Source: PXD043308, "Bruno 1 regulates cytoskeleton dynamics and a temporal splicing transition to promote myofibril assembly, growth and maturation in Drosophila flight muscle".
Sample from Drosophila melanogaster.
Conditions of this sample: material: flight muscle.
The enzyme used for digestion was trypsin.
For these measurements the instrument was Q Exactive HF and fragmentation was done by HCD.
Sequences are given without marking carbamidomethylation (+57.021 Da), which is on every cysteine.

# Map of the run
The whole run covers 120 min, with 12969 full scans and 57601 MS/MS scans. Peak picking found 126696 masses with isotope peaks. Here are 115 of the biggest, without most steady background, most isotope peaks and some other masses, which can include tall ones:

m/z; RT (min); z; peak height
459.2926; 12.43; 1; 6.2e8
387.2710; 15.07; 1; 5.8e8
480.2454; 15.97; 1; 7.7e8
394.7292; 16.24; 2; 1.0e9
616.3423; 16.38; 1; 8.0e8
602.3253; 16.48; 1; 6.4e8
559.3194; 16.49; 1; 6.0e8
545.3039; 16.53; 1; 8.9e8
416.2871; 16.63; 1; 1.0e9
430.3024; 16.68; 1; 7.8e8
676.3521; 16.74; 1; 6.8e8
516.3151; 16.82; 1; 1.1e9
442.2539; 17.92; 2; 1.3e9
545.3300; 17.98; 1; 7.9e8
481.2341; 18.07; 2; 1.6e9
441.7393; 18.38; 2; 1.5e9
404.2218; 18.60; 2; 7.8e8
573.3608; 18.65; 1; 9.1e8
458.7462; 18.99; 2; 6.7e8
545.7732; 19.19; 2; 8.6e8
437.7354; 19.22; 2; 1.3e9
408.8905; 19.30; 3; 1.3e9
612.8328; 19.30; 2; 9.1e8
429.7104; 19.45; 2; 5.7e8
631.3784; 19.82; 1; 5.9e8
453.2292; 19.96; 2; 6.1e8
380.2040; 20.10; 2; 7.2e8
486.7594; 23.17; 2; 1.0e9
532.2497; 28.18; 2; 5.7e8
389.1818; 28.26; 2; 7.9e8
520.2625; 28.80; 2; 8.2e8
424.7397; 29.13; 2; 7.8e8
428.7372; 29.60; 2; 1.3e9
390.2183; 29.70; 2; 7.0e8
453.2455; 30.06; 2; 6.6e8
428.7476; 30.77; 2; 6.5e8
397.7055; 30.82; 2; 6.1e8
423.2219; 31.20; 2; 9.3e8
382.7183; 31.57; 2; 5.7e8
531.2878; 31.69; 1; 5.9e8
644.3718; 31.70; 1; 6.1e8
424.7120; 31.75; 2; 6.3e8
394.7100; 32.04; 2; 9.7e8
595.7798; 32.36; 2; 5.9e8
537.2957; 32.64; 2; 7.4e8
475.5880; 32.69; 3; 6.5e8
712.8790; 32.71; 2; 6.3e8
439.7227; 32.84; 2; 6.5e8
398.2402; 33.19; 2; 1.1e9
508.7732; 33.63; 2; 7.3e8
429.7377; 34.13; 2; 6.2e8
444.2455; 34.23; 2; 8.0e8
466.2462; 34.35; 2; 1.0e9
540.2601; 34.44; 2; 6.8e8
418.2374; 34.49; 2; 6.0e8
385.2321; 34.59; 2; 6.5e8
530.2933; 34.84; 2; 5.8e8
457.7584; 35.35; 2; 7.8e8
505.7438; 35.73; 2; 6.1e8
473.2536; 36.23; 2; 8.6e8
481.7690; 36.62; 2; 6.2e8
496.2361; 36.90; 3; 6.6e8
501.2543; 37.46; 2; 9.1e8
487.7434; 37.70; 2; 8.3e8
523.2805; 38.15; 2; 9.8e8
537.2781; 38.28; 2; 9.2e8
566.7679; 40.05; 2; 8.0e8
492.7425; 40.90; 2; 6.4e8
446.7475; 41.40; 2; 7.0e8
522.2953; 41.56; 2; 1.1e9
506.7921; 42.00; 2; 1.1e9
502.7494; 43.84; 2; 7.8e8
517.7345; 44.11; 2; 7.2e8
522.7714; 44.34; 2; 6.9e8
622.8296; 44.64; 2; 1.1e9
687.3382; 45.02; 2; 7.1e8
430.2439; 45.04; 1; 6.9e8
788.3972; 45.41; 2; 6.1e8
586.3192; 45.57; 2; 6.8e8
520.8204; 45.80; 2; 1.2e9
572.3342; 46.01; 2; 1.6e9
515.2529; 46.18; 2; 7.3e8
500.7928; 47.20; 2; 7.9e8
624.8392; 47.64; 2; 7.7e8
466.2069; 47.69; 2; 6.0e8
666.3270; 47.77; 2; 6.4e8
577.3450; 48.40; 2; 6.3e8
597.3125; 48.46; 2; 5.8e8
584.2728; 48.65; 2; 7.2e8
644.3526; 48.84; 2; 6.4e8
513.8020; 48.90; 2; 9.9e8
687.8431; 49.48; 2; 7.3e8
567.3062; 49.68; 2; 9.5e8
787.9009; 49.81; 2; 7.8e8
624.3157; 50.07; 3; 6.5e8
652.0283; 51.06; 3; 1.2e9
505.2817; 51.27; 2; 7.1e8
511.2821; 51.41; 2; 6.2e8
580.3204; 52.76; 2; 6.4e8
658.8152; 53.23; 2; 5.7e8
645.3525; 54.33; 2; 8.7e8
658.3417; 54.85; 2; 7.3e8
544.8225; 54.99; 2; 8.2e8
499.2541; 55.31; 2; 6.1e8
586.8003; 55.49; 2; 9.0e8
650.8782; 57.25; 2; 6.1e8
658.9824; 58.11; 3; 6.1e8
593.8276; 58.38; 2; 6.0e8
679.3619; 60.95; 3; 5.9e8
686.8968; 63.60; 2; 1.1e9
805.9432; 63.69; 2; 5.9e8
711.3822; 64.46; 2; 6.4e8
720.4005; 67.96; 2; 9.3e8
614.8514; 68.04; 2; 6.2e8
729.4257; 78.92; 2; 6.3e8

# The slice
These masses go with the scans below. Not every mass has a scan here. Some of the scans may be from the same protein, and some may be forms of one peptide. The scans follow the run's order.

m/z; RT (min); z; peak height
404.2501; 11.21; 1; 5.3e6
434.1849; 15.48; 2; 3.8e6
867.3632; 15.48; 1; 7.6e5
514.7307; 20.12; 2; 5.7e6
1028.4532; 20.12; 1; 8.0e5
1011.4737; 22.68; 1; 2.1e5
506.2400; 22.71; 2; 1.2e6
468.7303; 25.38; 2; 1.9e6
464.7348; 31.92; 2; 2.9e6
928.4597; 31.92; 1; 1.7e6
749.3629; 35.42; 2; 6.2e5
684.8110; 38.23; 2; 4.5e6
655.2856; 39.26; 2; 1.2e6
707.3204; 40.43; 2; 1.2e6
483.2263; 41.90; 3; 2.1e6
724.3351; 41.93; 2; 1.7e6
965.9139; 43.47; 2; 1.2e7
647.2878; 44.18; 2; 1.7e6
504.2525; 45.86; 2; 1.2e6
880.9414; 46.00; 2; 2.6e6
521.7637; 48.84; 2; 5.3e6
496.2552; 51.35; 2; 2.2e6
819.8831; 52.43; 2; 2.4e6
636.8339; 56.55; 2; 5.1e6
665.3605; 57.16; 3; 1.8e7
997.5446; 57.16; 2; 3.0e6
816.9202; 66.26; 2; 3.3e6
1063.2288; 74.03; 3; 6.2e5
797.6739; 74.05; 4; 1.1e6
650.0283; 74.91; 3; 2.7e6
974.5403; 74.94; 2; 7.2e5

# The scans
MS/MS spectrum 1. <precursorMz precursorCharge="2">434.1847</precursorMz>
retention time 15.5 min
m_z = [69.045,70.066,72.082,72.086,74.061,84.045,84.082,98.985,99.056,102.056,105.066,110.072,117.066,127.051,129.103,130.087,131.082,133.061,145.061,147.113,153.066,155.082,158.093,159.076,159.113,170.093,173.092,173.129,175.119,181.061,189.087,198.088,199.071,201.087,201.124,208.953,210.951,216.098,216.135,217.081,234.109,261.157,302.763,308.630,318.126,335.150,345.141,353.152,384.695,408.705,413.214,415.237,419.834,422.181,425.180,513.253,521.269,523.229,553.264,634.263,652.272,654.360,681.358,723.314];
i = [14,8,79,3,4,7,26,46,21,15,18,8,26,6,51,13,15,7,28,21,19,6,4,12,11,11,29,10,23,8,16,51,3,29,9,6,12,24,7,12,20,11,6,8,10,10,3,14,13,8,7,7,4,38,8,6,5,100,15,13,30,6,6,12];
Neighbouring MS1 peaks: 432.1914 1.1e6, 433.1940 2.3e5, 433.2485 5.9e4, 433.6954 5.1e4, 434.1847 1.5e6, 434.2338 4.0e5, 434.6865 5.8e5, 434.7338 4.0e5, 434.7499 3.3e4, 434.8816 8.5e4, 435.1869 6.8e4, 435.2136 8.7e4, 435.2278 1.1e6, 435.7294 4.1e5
Putative peptide: GSAETSCR
Est. probability: 99%
Fragment ions: 523.229 = y4; 198.088 = b3-18; 422.181 = y3; 652.272 = y5; 145.061 = b2; 117.066 = a2; 216.098 = b3; 175.119 = y1; 102.056 = imm(E); 353.152 = y6-18^2+; 634.263 = y5-18; 723.314 = y6; 335.150 = y2; 318.126 = y2-17; 425.180 = prec-18^2+; 84.045 = imm(E-18); 127.051 = b2-18; 74.061 = imm(T); 158.093 = y1-17; 345.141 = b4

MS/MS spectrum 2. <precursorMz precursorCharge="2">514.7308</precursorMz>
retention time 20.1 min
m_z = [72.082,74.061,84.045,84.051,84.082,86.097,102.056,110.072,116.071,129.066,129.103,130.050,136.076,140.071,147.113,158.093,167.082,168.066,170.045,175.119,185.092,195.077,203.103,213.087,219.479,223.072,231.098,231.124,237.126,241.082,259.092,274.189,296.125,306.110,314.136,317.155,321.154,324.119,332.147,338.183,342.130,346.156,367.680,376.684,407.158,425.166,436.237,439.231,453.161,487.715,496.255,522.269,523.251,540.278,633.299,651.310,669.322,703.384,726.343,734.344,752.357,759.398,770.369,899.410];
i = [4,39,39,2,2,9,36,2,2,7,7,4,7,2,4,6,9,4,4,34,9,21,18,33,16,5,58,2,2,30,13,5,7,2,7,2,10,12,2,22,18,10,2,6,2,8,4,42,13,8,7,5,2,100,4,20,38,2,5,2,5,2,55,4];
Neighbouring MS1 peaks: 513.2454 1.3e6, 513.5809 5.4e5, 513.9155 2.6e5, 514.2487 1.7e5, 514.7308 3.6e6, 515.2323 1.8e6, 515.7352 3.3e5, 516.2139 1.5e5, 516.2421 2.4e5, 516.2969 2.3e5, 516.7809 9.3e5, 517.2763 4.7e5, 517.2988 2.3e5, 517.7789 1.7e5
Putative peptide: EETETTYR
Est. probability: 99%
Fragment ions: 540.278 = y4; 231.098 = a2; 770.369 = y6; 439.231 = y3; 74.061 = imm(T); 84.045 = imm(E-18); 669.322 = y5; 102.056 = a1; 175.119 = y1; 241.082 = b2-18; 338.183 = y2; 651.310 = y5-18; 342.130 = b3-18; 203.103 = internal-TT; 259.092 = b2; 321.154 = y2-17; 185.092 = internal-TT-18; 136.076 = imm(Y); 376.684 = y6-18^2+; 158.093 = y1-17; 752.357 = y6-18; 522.269 = y4-18; 899.410 = y7; 523.251 = y4-17; 332.147 = a3

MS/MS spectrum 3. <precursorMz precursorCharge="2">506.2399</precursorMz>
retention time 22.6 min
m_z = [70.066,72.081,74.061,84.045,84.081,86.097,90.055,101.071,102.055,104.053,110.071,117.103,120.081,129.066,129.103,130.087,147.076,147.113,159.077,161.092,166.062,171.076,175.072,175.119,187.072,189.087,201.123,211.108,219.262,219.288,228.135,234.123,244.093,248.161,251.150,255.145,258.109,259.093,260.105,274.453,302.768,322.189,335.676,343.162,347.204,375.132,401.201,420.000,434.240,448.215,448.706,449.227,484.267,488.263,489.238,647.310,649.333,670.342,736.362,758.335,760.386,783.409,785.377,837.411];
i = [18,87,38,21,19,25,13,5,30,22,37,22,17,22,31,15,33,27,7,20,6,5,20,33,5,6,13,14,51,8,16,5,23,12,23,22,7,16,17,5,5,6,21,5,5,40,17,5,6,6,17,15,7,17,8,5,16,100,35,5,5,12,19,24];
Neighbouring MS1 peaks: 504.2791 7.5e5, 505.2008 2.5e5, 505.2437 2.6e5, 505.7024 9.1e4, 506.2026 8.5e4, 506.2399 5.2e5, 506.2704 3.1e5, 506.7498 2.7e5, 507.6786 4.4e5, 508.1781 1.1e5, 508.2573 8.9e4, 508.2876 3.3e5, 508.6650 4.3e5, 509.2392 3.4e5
Putative peptide: SSTSTNWTK
Est. probability: 99%
Fragment ions: 74.061 = imm(T); 736.362 = y6; 147.076 = a2; 129.103 = y1-18; 147.113 = y1; 837.411 = y7; 175.072 = b2; 84.081 = imm(K-17); 649.333 = y5; 130.087 = y1-17; 248.161 = y2; 258.109 = b3-18; 434.240 = y3

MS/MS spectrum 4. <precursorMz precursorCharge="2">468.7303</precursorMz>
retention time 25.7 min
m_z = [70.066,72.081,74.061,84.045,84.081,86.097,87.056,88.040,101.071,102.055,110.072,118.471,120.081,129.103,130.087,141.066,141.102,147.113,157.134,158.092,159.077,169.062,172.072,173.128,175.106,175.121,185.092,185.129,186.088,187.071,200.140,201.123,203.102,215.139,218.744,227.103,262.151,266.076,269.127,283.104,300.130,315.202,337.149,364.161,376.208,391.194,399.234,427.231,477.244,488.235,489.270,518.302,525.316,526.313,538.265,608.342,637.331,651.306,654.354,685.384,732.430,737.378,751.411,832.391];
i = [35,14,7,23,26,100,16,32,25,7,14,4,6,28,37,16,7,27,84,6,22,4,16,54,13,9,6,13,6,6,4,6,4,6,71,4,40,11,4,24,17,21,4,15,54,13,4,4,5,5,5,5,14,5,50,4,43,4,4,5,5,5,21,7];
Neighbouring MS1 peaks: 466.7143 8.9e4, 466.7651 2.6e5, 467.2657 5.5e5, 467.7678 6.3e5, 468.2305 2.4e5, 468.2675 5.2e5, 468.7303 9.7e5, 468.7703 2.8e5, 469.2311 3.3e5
Putative peptide: NGQVFESR
Est. probability: 99%
Fragment ions: 538.265 = y4; 637.331 = y5; 262.151 = y2; 101.071 = imm(Q); 283.104 = b3-17; 84.045 = imm(E-18); 300.130 = b3; 172.072 = b2; 87.056 = a1; 72.081 = imm(V); 391.194 = y3; 175.121 = y1; 102.055 = imm(E); 120.081 = imm(F); 158.092 = y1-17

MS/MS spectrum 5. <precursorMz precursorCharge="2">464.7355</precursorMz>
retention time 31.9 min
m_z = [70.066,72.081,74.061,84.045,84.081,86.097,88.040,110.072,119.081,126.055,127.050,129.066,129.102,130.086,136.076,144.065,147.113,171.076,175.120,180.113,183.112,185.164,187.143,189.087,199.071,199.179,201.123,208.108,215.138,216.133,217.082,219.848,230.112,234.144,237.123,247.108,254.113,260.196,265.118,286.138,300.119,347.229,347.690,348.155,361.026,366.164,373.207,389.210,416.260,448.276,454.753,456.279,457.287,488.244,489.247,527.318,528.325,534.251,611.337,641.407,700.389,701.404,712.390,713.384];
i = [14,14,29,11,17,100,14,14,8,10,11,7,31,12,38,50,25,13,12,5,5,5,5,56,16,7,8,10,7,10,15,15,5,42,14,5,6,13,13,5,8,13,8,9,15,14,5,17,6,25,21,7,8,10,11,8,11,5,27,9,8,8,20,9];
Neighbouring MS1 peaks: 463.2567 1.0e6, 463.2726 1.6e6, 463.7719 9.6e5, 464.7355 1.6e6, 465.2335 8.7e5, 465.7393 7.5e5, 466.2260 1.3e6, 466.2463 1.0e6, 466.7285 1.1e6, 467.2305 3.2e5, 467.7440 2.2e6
Putative peptide: DTTYTISK
Est. probability: 99%
Fragment ions: 86.097 = imm(L/I); 189.087 = a2; 234.144 = y2; 136.076 = imm(Y); 129.102 = y1-18; 74.061 = imm(T); 611.337 = y5; 147.113 = y1; 448.276 = y4; 712.390 = y6; 84.081 = imm(K-17); 199.071 = b2-18; 217.082 = b2; 88.040 = a1; 237.123 = internal-TY-28; 366.164 = internal-TTY; 265.118 = internal-TY; 347.229 = y3; 130.086 = y1-17; 216.133 = y2-18; 348.155 = internal-TTY-18; 347.690 = y6-18^2+; 300.119 = b3-18; 201.123 = internal-IS; 215.138 = internal-TI; 187.143 = internal-TI-28; 247.108 = internal-TY-18; 183.112 = internal-IS-18

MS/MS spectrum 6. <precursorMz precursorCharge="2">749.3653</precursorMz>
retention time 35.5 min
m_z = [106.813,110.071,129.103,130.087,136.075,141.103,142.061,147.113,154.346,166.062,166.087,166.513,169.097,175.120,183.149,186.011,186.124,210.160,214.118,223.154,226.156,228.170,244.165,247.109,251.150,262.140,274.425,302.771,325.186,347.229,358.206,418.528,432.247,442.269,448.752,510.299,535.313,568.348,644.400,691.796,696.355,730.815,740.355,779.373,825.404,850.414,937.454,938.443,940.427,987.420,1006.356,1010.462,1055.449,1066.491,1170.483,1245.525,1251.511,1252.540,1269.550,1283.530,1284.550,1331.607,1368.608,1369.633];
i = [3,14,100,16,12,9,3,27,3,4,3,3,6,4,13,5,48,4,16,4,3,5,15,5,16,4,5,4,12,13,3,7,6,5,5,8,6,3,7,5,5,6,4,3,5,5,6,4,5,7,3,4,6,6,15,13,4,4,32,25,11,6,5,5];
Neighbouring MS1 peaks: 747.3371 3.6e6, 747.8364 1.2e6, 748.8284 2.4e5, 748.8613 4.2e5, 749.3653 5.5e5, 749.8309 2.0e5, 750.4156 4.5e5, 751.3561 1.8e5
Putative peptide: KVVDDDEGEYTVK selected as M+1
Est. probability: 99%
Fragment ions: 129.103 = y1-18; 1269.550 = y11; 147.113 = y1; 130.087 = y1-17; 1170.483 = y10; 347.229 = y3; 136.075 = imm(Y); 510.299 = y4; 987.420 = b9; 1055.449 = y9; 1368.608 = y12; 825.404 = y7; 228.170 = b2; 442.269 = b4; 696.355 = y6; 940.427 = y8; 740.355 = prec-17^2+; 1252.540 = y11-17; 210.160 = b2-18

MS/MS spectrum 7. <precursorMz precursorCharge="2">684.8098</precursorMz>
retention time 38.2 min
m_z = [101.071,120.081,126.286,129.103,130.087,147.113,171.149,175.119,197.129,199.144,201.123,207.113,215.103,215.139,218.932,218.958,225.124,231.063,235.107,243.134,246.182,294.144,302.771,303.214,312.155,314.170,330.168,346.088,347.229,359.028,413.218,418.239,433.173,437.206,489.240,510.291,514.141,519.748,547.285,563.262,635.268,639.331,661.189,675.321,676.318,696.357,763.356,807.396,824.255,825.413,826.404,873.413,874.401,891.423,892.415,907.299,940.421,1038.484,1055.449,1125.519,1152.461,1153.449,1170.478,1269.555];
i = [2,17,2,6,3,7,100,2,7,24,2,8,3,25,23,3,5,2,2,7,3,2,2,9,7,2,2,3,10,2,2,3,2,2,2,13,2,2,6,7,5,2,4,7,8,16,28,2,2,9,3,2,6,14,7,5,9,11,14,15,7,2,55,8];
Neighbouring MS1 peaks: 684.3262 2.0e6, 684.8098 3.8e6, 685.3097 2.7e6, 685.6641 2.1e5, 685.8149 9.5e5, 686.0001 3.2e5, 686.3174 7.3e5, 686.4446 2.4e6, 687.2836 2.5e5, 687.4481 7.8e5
Putative peptide: VVDDDEGEYTVK
Est. probability: 99%
Fragment ions: 171.149 = a2; 1170.478 = y10; 199.144 = b2; 696.357 = y6; 1055.449 = y9; 510.291 = y4; 347.229 = y3; 940.421 = y8; 825.413 = y7; 1269.555 = y11; 1152.461 = y10-18; 147.113 = y1; 129.103 = y1-18; 635.268 = y11^2+; 215.103 = internal-VD; 130.087 = y1-17; 346.088 = internal-DDD; 246.182 = y2; 807.396 = y7-18; 201.123 = internal-TV; 639.331 = y5; 1153.449 = y10-17; 314.170 = b3; 231.063 = internal-DD
Probably mixed in: ELSFQSEEDRK [z=2] - 243.134 = b2; 303.214 = y2; 330.168 = b3; 418.239 = y3; 547.285 = y4; 763.356 = y6; 1038.484 = y8; 1125.519 = y9

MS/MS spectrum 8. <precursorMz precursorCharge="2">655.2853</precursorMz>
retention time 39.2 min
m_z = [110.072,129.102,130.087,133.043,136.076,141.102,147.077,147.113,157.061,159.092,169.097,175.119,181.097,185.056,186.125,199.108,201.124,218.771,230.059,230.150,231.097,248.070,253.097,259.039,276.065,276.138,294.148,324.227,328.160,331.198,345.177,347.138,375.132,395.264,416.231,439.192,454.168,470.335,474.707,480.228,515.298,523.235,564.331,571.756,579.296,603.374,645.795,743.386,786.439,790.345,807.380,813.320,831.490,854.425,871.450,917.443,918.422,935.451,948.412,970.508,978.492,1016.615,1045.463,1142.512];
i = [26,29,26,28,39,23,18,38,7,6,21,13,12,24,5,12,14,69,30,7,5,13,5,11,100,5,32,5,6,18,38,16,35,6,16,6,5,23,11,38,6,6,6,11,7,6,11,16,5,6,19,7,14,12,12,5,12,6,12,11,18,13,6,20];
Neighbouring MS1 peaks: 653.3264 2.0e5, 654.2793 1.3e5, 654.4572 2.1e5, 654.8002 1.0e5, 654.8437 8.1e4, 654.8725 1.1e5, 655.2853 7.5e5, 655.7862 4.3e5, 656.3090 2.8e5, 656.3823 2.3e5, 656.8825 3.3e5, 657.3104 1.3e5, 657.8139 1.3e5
Putative peptide: CDVQNNVWM[Oxidation]K
Est. probability: 99%
Fragment ions: 276.065 = b2; 147.113 = y1; 480.228 = y3; 375.132 = b3; 294.148 = y2; 129.102 = y1-18; 133.043 = a1; 130.087 = y1-17; 807.380 = y6; 743.386 = y6-64; 416.231 = y3-64; 347.138 = a3; 248.070 = a2; 918.422 = y7-17; 970.508 = y8-64; 230.150 = y2-64; 579.296 = y4; 813.320 = b7-17; 159.092 = imm(W); 328.160 = internal-NNV; 515.298 = y4-64; 276.138 = y2-18

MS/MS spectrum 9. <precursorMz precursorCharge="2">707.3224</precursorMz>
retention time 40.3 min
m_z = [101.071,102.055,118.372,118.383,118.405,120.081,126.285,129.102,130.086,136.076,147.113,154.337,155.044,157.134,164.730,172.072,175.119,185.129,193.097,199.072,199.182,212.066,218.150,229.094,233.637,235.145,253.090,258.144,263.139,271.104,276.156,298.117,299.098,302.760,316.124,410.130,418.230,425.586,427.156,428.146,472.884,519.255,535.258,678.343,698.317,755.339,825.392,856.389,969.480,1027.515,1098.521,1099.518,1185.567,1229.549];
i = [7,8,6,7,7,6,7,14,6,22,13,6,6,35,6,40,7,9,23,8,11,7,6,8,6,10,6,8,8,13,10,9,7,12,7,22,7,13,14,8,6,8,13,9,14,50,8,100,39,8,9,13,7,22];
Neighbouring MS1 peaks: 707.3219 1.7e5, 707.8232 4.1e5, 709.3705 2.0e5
Putative peptide: NGGSEITGYCVEK
Est. probability: 99%
Fragment ions: 856.389 = y7; 755.339 = y6; 172.072 = b2; 969.480 = y8; 136.076 = imm(Y); 427.156 = b5-18; 698.317 = y5; 129.102 = y1-18; 535.258 = y4; 147.113 = y1; 276.156 = y2; 298.117 = b4-18; 1098.521 = y9; 229.094 = b3; 428.146 = b5-17; 102.055 = imm(E); 258.144 = y2-18; 1185.567 = y10; 316.124 = b4; 212.066 = b3-17; 299.098 = b4-17; 155.044 = b2-17; 130.086 = y1-17

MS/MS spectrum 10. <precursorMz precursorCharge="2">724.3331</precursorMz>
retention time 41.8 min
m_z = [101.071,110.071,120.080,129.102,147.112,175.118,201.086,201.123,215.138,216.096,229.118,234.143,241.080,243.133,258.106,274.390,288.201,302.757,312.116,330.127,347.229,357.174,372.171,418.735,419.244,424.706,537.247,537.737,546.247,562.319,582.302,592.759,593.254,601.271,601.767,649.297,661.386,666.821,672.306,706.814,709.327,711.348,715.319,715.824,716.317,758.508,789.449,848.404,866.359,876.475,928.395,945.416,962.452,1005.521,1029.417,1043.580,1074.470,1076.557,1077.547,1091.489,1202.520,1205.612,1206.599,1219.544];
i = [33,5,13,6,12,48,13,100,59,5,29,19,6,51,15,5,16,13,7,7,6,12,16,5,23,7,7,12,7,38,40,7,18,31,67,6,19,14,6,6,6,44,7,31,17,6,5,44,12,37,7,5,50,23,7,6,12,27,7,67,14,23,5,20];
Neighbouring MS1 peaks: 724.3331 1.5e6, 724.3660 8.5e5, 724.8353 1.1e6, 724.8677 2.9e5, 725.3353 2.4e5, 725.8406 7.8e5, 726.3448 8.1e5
Putative peptide: DLQENHEYMIR
Est. probability: 99%
Fragment ions: 201.123 = a2; 1091.489 = y8; 601.767 = y9-17^2+; 962.452 = y7; 175.118 = y1; 711.348 = y5; 848.404 = y6; 582.302 = y4; 101.071 = imm(Q); 601.271 = y9-18^2+; 715.824 = prec-17^2+; 229.118 = b2; 419.244 = y3; 1219.544 = y9; 288.201 = y2; 258.106 = internal-QE; 1202.520 = y9-17; 666.821 = y10^2+; 537.737 = y8-17^2+; 866.359 = b7; 357.174 = b3; 1074.470 = y8-17; 537.247 = y8-18^2+; 715.319 = prec-18^2+; 424.706 = y6^2+; 546.247 = y8^2+; 1029.417 = b8; 110.071 = imm(H); 945.416 = y7-17

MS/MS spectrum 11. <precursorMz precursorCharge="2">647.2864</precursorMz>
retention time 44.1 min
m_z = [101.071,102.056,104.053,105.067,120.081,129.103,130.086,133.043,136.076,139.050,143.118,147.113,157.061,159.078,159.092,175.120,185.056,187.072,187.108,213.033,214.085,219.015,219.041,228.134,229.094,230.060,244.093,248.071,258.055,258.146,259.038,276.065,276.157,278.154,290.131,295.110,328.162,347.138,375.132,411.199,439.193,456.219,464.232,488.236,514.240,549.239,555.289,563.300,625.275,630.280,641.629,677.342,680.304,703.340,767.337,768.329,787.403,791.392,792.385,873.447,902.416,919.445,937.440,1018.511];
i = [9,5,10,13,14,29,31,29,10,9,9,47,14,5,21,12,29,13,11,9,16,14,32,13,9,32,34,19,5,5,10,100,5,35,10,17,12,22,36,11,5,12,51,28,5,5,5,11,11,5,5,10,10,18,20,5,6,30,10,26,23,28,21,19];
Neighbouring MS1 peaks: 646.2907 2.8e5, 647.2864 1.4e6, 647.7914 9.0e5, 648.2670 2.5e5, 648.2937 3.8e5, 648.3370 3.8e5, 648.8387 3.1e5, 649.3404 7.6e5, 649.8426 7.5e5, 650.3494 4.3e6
Compared with scan 8, the neutral mass is about 16.00 Da lighter. Shared peaks include that scan's b2, b3 and y1. Moved by the same mass: scan 8's y2 to 278.154, y3 to 464.232, y4 to 563.300, y6 to 791.392.
Putative peptide: CDVQNNVWMK
Est. probability: 90%
Fragment ions: 276.065 = b2; 464.232 = y3; 147.113 = y1; 375.132 = b3; 278.154 = y2; 130.086 = y1-17; 791.392 = y6; 129.103 = y1-18; 133.043 = a1; 919.445 = y7; 902.416 = y7-17; 347.138 = a3; 159.092 = imm(W); 1018.511 = y8; 248.071 = a2; 228.134 = internal-VQ; 328.162 = internal-NNV; 456.219 = internal-VQNN; 563.300 = y4; 104.053 = imm(M); 677.342 = y5; 101.071 = imm(Q); 229.094 = internal-NN; 258.055 = b2-18; 514.240 = internal-NNVW
Probably mixed in: DAGLGLSSAAM[Oxidation]ER [z=2] - 175.120 = y1; 187.072 = b2; 244.093 = b3; 680.304 = y6; 767.337 = y7; 937.440 = y9

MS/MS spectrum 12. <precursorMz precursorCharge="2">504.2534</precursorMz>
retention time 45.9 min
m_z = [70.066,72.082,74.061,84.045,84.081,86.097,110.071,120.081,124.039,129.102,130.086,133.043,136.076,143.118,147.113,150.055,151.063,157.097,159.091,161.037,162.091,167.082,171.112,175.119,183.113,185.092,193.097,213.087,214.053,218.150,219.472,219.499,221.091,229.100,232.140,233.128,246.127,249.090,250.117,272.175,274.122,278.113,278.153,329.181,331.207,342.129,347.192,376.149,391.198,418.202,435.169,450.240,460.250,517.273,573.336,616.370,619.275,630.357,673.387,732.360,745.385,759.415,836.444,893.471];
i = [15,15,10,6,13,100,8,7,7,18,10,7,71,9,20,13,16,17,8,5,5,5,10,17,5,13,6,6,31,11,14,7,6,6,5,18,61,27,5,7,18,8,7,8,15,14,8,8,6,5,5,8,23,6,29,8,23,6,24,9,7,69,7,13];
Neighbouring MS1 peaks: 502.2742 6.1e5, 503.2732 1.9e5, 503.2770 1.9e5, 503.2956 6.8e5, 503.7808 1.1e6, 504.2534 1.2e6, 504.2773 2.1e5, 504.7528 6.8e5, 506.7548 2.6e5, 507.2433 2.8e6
Putative peptide: TM[Oxidation]WIEVGR
Est. probability: 99%
Fragment ions: 86.097 = imm(L/I); 759.415 = y6; 573.336 = y5; 249.090 = b2; 460.250 = y4; 175.119 = y1; 331.207 = y3; 72.082 = imm(V); 185.092 = b2-64; 74.061 = a1; 159.091 = imm(W); 84.045 = imm(E-18); 232.140 = y2; 435.169 = b3

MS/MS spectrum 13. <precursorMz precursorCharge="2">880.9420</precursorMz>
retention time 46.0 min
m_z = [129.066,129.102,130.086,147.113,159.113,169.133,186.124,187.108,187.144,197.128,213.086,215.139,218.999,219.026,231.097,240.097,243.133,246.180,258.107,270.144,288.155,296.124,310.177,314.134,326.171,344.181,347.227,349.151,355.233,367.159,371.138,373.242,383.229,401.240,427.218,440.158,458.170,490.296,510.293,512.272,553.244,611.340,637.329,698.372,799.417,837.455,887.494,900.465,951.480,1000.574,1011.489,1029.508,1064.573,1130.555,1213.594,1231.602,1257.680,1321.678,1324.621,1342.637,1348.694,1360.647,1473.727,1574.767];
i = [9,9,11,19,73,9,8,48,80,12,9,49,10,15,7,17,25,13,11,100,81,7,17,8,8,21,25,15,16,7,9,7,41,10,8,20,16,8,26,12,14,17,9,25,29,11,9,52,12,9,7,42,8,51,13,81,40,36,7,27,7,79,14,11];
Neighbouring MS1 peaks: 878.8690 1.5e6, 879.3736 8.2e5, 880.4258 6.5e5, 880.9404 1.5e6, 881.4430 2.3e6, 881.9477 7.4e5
Putative peptide: SVTIETTETTSTYTVK
Est. probability: 99%
Fragment ions: 270.144 = b3-18; 288.155 = b3; 1231.602 = y11; 187.144 = internal-TI-28; 1360.647 = y12; 159.113 = a2; 900.465 = y8; 1130.555 = y10; 215.139 = internal-TI; 187.108 = b2; 1029.508 = y9; 383.229 = b4-18; 799.417 = y7; 1342.637 = y12-18; 510.293 = y4; 347.227 = y3; 698.372 = y6; 243.133 = internal-IE; 344.181 = internal-TIE; 147.113 = y1; 611.340 = y5; 1473.727 = y13; 1213.594 = y11-18; 246.180 = y2; 197.128 = internal-TI-18; 512.272 = b5-18; 1574.767 = y14; 130.086 = y1-17; 401.240 = b4; 129.102 = y1-18; 213.086 = internal-ET-18; 326.171 = internal-TIE-18; 373.242 = a4; 1011.489 = y9-18; 231.097 = internal-ET

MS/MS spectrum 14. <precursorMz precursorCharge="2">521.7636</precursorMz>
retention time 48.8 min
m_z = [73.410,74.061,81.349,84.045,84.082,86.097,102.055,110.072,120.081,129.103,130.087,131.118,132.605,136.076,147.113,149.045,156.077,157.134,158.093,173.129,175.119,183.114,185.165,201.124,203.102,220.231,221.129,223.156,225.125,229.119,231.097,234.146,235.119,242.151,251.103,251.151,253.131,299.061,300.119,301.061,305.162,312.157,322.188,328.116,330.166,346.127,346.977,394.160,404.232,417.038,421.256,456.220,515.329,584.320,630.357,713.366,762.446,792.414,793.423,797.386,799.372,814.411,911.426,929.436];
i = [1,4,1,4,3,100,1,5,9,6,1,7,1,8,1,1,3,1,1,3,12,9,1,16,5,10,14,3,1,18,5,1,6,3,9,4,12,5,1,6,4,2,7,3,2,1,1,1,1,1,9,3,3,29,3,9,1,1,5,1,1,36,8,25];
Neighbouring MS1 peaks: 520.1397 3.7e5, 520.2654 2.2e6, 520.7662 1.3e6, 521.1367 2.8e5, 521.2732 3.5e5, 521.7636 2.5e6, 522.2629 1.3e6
Putative peptide: IDTEYVFR
Est. probability: 99%
Fragment ions: 86.097 = imm(L/I); 814.411 = y6; 584.320 = y4; 929.436 = y7; 229.119 = b2; 201.124 = a2; 175.119 = y1; 120.081 = imm(F); 421.256 = y3; 713.366 = y5; 911.426 = y7-18; 136.076 = imm(Y); 322.188 = y2; 231.097 = internal-TE; 203.102 = internal-TE-28; 305.162 = y2-17; 74.061 = imm(T); 84.045 = imm(E-18); 456.220 = y7-18^2+; 328.116 = internal-DTE-18; 312.157 = b3-18; 330.166 = b3; 158.093 = y1-17; 404.232 = y3-17; 394.160 = internal-TEY; 346.127 = internal-DTE; 102.055 = imm(E); 797.386 = y6-17

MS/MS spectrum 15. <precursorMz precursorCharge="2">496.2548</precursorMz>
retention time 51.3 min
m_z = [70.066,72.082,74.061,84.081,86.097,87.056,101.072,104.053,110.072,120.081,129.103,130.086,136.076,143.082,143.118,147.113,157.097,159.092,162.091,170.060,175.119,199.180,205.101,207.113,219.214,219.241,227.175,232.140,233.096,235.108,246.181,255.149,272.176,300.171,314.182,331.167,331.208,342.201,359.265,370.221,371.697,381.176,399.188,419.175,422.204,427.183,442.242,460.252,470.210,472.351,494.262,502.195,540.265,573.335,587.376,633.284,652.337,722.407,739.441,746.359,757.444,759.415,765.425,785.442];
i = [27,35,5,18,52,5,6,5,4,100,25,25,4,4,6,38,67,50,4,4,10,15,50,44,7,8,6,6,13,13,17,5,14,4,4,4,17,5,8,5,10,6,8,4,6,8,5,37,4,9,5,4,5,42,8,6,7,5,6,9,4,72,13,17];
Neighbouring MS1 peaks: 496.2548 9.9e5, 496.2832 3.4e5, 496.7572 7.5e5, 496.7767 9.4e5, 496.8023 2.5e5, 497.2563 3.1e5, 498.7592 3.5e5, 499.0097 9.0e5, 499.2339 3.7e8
Against scan 12, this peptide measures about 16.00 Da lighter. The peaks in common include that scan's y1, y2, y3, y4, y5 and y6. Moved by the same mass: scan 12's b2 to 233.096, b3 to 419.175.
Putative peptide: TMWIEVGR
Est. probability: 99%
Fragment ions: 759.415 = y6; 157.097 = internal-VG; 86.097 = imm(L/I); 159.092 = imm(W); 205.101 = a2; 573.335 = y5; 460.252 = y4; 72.082 = imm(V); 129.103 = internal-VG-28; 331.208 = y3; 272.176 = internal-WI-28; 233.096 = b2; 175.119 = y1; 371.697 = y6-17^2+; 232.140 = y2; 104.053 = imm(M); 74.061 = a1; 442.242 = y4-18; 342.201 = internal-IEV; 419.175 = b3; 300.171 = internal-WI; 314.182 = y3-17

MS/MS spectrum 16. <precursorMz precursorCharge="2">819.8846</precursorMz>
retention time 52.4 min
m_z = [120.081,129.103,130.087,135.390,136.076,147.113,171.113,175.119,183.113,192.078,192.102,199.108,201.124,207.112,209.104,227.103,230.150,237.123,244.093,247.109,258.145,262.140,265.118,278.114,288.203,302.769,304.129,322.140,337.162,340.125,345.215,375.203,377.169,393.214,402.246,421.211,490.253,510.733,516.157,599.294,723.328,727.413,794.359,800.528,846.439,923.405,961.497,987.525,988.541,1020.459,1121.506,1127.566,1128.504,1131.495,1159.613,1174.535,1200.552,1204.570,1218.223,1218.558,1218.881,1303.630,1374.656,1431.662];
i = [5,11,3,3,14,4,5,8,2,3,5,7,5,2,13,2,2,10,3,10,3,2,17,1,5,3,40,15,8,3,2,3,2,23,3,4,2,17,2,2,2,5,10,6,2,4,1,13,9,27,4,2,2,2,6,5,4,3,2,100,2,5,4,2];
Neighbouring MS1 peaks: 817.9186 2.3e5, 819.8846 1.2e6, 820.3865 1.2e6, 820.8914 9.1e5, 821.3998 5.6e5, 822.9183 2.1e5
Putative peptide: YTGVPTPEACWTTR
Est. probability: 99%
Fragment ions: 1218.558 = y10; 304.129 = b3-18; 1020.459 = y8; 393.214 = a4; 510.733 = y8^2+; 265.118 = b2; 322.140 = b3; 136.076 = imm(Y); 794.359 = y6; 237.123 = a2; 247.109 = b2-18; 175.119 = y1; 199.108 = internal-PT; 171.113 = internal-PT-28; 1200.552 = y10-18; 421.211 = b4; 1121.506 = y9; 1374.656 = y12; 923.405 = y7; 258.145 = internal-TGV; 227.103 = internal-PE; 723.328 = y5

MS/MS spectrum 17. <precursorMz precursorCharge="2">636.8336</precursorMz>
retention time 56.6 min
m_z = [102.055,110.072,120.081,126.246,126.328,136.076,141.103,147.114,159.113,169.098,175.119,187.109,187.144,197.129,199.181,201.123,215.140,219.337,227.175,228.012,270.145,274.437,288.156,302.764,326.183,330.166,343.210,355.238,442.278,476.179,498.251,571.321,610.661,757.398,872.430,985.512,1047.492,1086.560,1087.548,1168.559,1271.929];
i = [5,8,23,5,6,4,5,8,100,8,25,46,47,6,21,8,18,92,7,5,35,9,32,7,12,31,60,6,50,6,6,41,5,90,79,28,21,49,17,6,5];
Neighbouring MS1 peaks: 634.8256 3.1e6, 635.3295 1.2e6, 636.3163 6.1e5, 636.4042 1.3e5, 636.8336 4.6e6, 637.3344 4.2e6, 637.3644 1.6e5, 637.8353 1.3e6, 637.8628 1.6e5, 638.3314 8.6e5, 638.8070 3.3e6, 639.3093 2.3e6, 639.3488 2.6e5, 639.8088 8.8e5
Putative peptide: SVTLDWEVPAR
Est. probability: 99%
Fragment ions: 159.113 = a2; 757.398 = y6; 872.430 = y7; 343.210 = y3; 442.278 = y4; 1086.560 = y9; 187.144 = internal-TL-28; 187.109 = b2; 571.321 = y5; 270.145 = b3-18; 288.156 = b3; 330.166 = internal-TLD; 985.512 = y8; 175.119 = y1; 215.140 = internal-TL; 326.183 = y3-17; 169.098 = b2-18; 201.123 = internal-VT; 197.129 = internal-VP; 102.055 = imm(E)

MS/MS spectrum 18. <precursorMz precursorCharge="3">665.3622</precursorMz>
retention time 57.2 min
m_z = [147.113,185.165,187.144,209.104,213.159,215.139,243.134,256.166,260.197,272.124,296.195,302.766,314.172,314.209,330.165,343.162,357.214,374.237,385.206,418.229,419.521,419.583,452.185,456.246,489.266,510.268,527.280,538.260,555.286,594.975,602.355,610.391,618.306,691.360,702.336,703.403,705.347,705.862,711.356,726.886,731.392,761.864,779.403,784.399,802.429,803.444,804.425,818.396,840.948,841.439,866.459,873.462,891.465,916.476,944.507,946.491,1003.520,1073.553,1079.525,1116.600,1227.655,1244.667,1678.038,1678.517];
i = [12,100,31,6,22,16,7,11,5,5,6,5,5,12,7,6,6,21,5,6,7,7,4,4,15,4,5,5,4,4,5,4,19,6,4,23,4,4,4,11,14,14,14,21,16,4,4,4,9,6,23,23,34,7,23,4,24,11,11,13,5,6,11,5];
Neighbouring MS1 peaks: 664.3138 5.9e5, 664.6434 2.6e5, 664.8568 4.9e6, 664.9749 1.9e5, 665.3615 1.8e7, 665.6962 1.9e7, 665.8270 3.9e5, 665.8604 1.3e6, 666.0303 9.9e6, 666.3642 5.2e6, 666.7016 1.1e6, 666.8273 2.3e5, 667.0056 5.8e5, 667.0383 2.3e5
Putative peptide: VITLDAHQLHYTIDNLK
Est. probability: 99%
Fragment ions: 185.165 = a2; 891.465 = y15^2+; 187.144 = internal-IT-28; 1003.520 = y8; 866.459 = y7; 703.403 = y6; 213.159 = b2; 374.237 = y3; 784.399 = y13^2+; 215.139 = internal-IT; 489.266 = y4; 1116.600 = y9; 147.113 = y1; 314.209 = b3; 726.886 = y12^2+; 840.948 = y14^2+; 330.165 = internal-TLD; 343.162 = internal-IDN; 1244.667 = y10; 296.195 = b3-18; 357.214 = y3-17; 691.360 = y11^2+; 209.104 = internal-AH; 602.355 = y5; 1227.655 = y10-17; 260.197 = y2
Probably mixed in: AALEAAAIAEAEAK [z=2] - 256.166 = b3; 385.206 = b4; 418.229 = y4; 456.246 = b5; 527.280 = b6; 618.306 = y6; 731.392 = y7; 802.429 = y8; 944.507 = y10; 1073.553 = y11

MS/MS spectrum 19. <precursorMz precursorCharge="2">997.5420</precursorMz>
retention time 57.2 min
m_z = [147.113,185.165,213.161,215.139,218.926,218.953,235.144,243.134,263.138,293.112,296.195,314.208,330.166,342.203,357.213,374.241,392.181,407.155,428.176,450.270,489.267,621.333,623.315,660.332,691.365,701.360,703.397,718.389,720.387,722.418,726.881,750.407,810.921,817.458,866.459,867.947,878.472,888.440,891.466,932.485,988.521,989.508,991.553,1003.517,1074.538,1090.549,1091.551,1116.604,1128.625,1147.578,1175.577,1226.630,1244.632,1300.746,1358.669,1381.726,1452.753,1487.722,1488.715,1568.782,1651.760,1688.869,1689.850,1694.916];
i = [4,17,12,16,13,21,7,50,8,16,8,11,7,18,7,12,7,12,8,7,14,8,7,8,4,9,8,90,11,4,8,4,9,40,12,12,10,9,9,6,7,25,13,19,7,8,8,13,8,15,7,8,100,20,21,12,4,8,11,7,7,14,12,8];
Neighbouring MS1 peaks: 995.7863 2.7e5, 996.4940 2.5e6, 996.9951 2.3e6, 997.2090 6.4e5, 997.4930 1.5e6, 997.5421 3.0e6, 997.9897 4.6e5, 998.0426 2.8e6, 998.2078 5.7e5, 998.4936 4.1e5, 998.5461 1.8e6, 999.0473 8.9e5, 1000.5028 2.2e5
The same neutral mass as scan 18, at another charge and at about the same time. Shared peaks include that scan's y4, y6, y7, y8, y9, y11^2+, y12^2+ and y15^2+.
Putative peptide: VITLDAHQLHYTIDNLK
Est. probability: 99%
Fragment ions: 1003.517 = y8; 185.165 = a2; 489.267 = y4; 991.553 = b9; 1116.604 = y9; 866.459 = y7; 374.241 = y3; 1381.726 = y11; 213.161 = b2; 867.947 = b15^2+; 314.208 = b3; 878.472 = b8; 810.921 = b14^2+; 891.466 = y15^2+; 703.397 = y6; 1128.625 = b10; 726.881 = y12^2+; 296.195 = b3-18; 1226.630 = y10-18; 357.213 = y3-17; 330.166 = internal-TLD; 988.521 = prec-18^2+; 722.418 = a7; 147.113 = y1; 691.365 = y11^2+; 1452.753 = y12; 750.407 = b7
Probably mixed in: LEVYENPGTGDVPPTFTR [z=2] - 243.134 = b2; 342.203 = b3; 621.333 = y5; 718.389 = y6; 817.458 = y7; 932.485 = y8; 989.508 = y9; 1090.549 = y10; 1147.578 = y11; 1244.632 = y12; 1358.669 = y13; 1487.722 = y14

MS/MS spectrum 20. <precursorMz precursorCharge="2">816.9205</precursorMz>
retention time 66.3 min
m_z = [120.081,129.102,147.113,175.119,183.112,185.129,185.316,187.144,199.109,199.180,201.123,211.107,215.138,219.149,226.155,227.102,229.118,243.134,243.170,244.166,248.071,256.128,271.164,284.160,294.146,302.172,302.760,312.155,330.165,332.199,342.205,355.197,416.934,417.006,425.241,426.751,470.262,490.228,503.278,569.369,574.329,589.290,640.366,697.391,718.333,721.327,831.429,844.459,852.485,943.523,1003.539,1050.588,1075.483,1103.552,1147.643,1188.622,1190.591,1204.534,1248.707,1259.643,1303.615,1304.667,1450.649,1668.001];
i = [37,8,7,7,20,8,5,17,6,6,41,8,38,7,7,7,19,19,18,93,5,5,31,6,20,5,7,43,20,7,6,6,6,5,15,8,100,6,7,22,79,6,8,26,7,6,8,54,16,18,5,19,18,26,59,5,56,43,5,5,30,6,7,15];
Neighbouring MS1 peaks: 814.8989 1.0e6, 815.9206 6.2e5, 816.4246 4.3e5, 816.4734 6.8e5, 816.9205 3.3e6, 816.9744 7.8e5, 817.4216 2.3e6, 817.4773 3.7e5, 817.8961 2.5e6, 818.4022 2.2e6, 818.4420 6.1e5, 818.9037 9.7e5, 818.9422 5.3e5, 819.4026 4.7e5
Putative peptide: EVTLSCVFGGIPEPK
Est. probability: 99%
Fragment ions: 470.262 = y4; 244.166 = y2; 1190.591 = y11; 844.459 = y8; 312.155 = b3-18; 201.123 = a2; 215.138 = internal-TL; 120.081 = imm(F); 697.391 = y7; 1103.552 = y10; 330.165 = b3; 229.118 = b2; 943.523 = y9; 187.144 = internal-TL-28; 425.241 = b4-18; 640.366 = y6; 129.102 = y1-18; 211.107 = b2-18; 226.155 = y2-18; 147.113 = y1; 227.102 = internal-PE; 199.109 = internal-PE-28; 355.197 = y3-18; 302.172 = a3; 248.071 = internal-SC
Probably mixed in: LAFVEDELEVAEDR [z=2] - 175.119 = y1; 185.129 = b2; 332.199 = b3; 490.228 = y4; 589.290 = y5; 718.333 = y6; 1075.483 = y9; 1204.534 = y10

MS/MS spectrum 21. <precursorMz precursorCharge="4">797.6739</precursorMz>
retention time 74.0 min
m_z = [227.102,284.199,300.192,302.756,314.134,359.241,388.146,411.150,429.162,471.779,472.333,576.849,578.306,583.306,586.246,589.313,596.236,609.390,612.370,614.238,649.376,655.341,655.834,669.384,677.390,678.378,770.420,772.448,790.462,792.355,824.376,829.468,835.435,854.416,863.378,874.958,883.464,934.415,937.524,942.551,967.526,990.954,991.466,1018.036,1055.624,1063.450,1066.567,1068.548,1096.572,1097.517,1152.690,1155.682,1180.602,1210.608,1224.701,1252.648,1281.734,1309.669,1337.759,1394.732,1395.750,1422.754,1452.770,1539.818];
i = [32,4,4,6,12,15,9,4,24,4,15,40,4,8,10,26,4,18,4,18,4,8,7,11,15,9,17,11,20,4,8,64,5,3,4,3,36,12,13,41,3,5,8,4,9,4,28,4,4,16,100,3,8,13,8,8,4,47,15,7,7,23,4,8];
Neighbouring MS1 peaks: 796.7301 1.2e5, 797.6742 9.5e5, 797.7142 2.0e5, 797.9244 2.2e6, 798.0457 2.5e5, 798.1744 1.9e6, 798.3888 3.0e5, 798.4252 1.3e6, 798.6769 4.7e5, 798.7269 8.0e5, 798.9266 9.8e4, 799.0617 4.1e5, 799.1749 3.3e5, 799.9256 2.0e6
Putative peptide: VLAANAHIFEWGLPESDGGAPLLGYHIAIR
Est. probability: 99%
Fragment ions: 1152.690 = y10; 829.468 = y7; 1309.669 = b12; 942.551 = y8; 576.849 = y10^2+; 883.464 = y17^2+; 227.102 = internal-PE; 1066.567 = b10; 589.313 = y17^3+; 429.162 = internal-PESD; 1422.754 = b13; 790.462 = b8; 609.390 = y5; 770.420 = y15^2+; 359.241 = y3; 1337.759 = y13; 937.524 = b9; 314.134 = internal-PES; 772.448 = y6; 669.384 = y13^2+; 1055.624 = y9; 1539.818 = y15; 1252.648 = b11; 655.341 = b12^2+; 284.199 = b3; 471.779 = y8^2+; 612.370 = y11^2+; 874.958 = y17-17^2+

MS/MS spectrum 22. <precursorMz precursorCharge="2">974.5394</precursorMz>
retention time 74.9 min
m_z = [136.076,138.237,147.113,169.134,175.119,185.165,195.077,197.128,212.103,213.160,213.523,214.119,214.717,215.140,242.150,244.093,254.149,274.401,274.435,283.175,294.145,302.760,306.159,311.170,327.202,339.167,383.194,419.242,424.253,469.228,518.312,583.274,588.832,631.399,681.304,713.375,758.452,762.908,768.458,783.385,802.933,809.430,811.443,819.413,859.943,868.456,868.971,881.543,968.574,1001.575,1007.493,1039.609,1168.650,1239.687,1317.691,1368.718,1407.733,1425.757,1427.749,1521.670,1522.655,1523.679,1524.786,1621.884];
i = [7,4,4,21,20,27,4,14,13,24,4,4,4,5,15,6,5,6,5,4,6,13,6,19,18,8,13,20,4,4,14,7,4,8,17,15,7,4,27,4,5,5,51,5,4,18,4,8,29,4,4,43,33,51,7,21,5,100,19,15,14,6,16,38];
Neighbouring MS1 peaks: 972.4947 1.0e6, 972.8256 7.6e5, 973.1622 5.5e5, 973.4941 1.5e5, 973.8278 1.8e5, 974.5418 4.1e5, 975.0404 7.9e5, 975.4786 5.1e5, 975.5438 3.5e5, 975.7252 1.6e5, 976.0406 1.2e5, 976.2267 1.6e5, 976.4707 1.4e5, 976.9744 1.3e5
Putative peptide: LVNPVGEAEASLHLVIMR
Est. probability: 99%
Fragment ions: 1425.757 = y13; 1239.687 = y11; 811.443 = y15^2+; 1039.609 = y9; 1621.884 = y15; 1168.650 = y10; 968.574 = y8; 185.165 = a2; 768.458 = y6; 213.160 = b2; 1368.718 = y12; 169.134 = internal-PV-28; 175.119 = y1; 419.242 = y3; 311.170 = internal-VNP; 327.202 = b3; 868.456 = y16^2+; 713.375 = y13^2+; 518.312 = y4; 197.128 = internal-PV; 212.103 = internal-NP; 383.194 = internal-PVGE; 631.399 = y5; 881.543 = y7; 1317.691 = b13; 583.274 = internal-PVGEAE; 306.159 = y2; 1407.733 = y13-18; 802.933 = y15-17^2+; 254.149 = internal-PVG; 859.943 = y16-17^2+; 424.253 = b4; 762.908 = y14^2+; 214.119 = internal-VN

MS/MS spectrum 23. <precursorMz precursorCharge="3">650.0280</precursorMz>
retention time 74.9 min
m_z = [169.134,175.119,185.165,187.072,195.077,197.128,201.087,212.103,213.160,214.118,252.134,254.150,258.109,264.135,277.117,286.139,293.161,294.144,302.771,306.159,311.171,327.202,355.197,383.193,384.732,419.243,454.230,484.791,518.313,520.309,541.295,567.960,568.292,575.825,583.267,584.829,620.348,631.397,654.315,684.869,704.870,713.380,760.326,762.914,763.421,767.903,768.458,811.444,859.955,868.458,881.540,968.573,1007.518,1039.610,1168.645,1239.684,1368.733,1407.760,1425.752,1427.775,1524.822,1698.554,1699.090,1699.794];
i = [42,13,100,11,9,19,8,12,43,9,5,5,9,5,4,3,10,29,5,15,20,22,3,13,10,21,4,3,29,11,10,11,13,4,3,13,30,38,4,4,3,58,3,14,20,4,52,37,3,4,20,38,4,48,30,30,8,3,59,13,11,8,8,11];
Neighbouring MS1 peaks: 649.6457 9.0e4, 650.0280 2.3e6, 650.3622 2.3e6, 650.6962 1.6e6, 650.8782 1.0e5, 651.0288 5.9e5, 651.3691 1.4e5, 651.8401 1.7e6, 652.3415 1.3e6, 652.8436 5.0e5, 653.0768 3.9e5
Same neutral mass as scan 22, in a different charge state and at about the same time. Shared peaks include that scan's y10, y11, y12, y13, y13^2+, y14^2+, y15^2+ and y16^2+.
Putative peptide: LVNPVGEAEASLHLVIMR
Est. probability: 99%
Fragment ions: 185.165 = a2; 1425.752 = y13; 713.380 = y13^2+; 768.458 = y6; 1039.610 = y9; 213.160 = b2; 169.134 = internal-PV-28; 968.573 = y8; 631.397 = y5; 811.444 = y15^2+; 1168.645 = y10; 1239.684 = y11; 620.348 = y11^2+; 518.313 = y4; 327.202 = b3; 419.243 = y3; 311.171 = internal-VNP; 881.540 = y7; 763.421 = y14^2+ iso1; 197.128 = internal-PV; 306.159 = y2; 762.914 = y14^2+; 383.193 = internal-PVGE; 175.119 = y1; 584.829 = y10^2+; 212.103 = internal-NP; 1524.822 = y14; 187.072 = internal-GE; 520.309 = y9^2+; 541.295 = y15^3+; 384.732 = y6^2+; 258.109 = internal-GEA; 214.118 = internal-VN; 1368.733 = y12; 201.087 = internal-EA; 254.150 = internal-PVG; 454.230 = internal-PVGEA; 575.825 = y10-18^2+; 868.458 = y16^2+; 684.869 = y12^2+; 286.139 = internal-VGE; 859.955 = y16-17^2+; 704.870 = y13-17^2+; 484.791 = y8^2+

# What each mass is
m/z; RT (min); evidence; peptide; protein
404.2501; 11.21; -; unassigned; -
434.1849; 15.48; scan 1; GSAETSCR; sls
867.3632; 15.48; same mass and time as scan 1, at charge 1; GSAETSCR; sls
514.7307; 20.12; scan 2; EETETTYR; sls
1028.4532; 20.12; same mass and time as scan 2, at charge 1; EETETTYR; sls
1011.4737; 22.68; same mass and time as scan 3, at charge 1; SSTSTNWTK; sls
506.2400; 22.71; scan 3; SSTSTNWTK; sls
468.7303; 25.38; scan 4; NGQVFESR; sls
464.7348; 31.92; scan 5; DTTYTISK; sls
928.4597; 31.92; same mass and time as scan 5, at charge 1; DTTYTISK; sls
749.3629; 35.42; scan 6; KVVDDDEGEYTVK selected as M+1; sls
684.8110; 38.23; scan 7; VVDDDEGEYTVK; sls
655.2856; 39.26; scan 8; CDVQNNVWM[Oxidation]K; sls
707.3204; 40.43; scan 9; NGGSEITGYCVEK; sls
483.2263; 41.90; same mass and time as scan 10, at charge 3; DLQENHEYMIR; sls
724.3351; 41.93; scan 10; DLQENHEYMIR; sls
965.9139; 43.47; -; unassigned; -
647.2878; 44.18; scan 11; CDVQNNVWMK; sls
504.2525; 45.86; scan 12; TM[Oxidation]WIEVGR; sls
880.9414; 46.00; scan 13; SVTIETTETTSTYTVK; sls
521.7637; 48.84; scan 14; IDTEYVFR; sls
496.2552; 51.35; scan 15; TMWIEVGR; sls
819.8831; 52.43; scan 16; YTGVPTPEACWTTR; sls
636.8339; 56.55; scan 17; SVTLDWEVPAR; sls
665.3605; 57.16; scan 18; VITLDAHQLHYTIDNLK; sls
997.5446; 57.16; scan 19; VITLDAHQLHYTIDNLK; sls
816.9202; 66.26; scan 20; EVTLSCVFGGIPEPK; sls
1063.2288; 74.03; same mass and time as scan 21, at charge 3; VLAANAHIFEWGLPESDGGAPLLGYHIAIR; sls
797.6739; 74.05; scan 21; VLAANAHIFEWGLPESDGGAPLLGYHIAIR; sls
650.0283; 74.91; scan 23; LVNPVGEAEASLHLVIMR; sls
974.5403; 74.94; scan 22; LVNPVGEAEASLHLVIMR; sls

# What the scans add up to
- Scans 1, 2, 3, 4, 5, 6, 7, 8, 9, 10, 11, 12, 13, 14, 15, 16, 17, 18, 19, 20, 21, 22 and 23: 19 peptides of Titin (sls, Q9I7U4). These scans cover residues 17302-17315, 17340-17370, 17426-17433, 17436-17443, 17489-17503, 17509-17516, 17549-17556, 17610-17625, 17697-17706, 17799-17806, 17875-17898, 17900-17925, 17991-18020, 18025-18032 and 18044-18054 of its 18141 residues.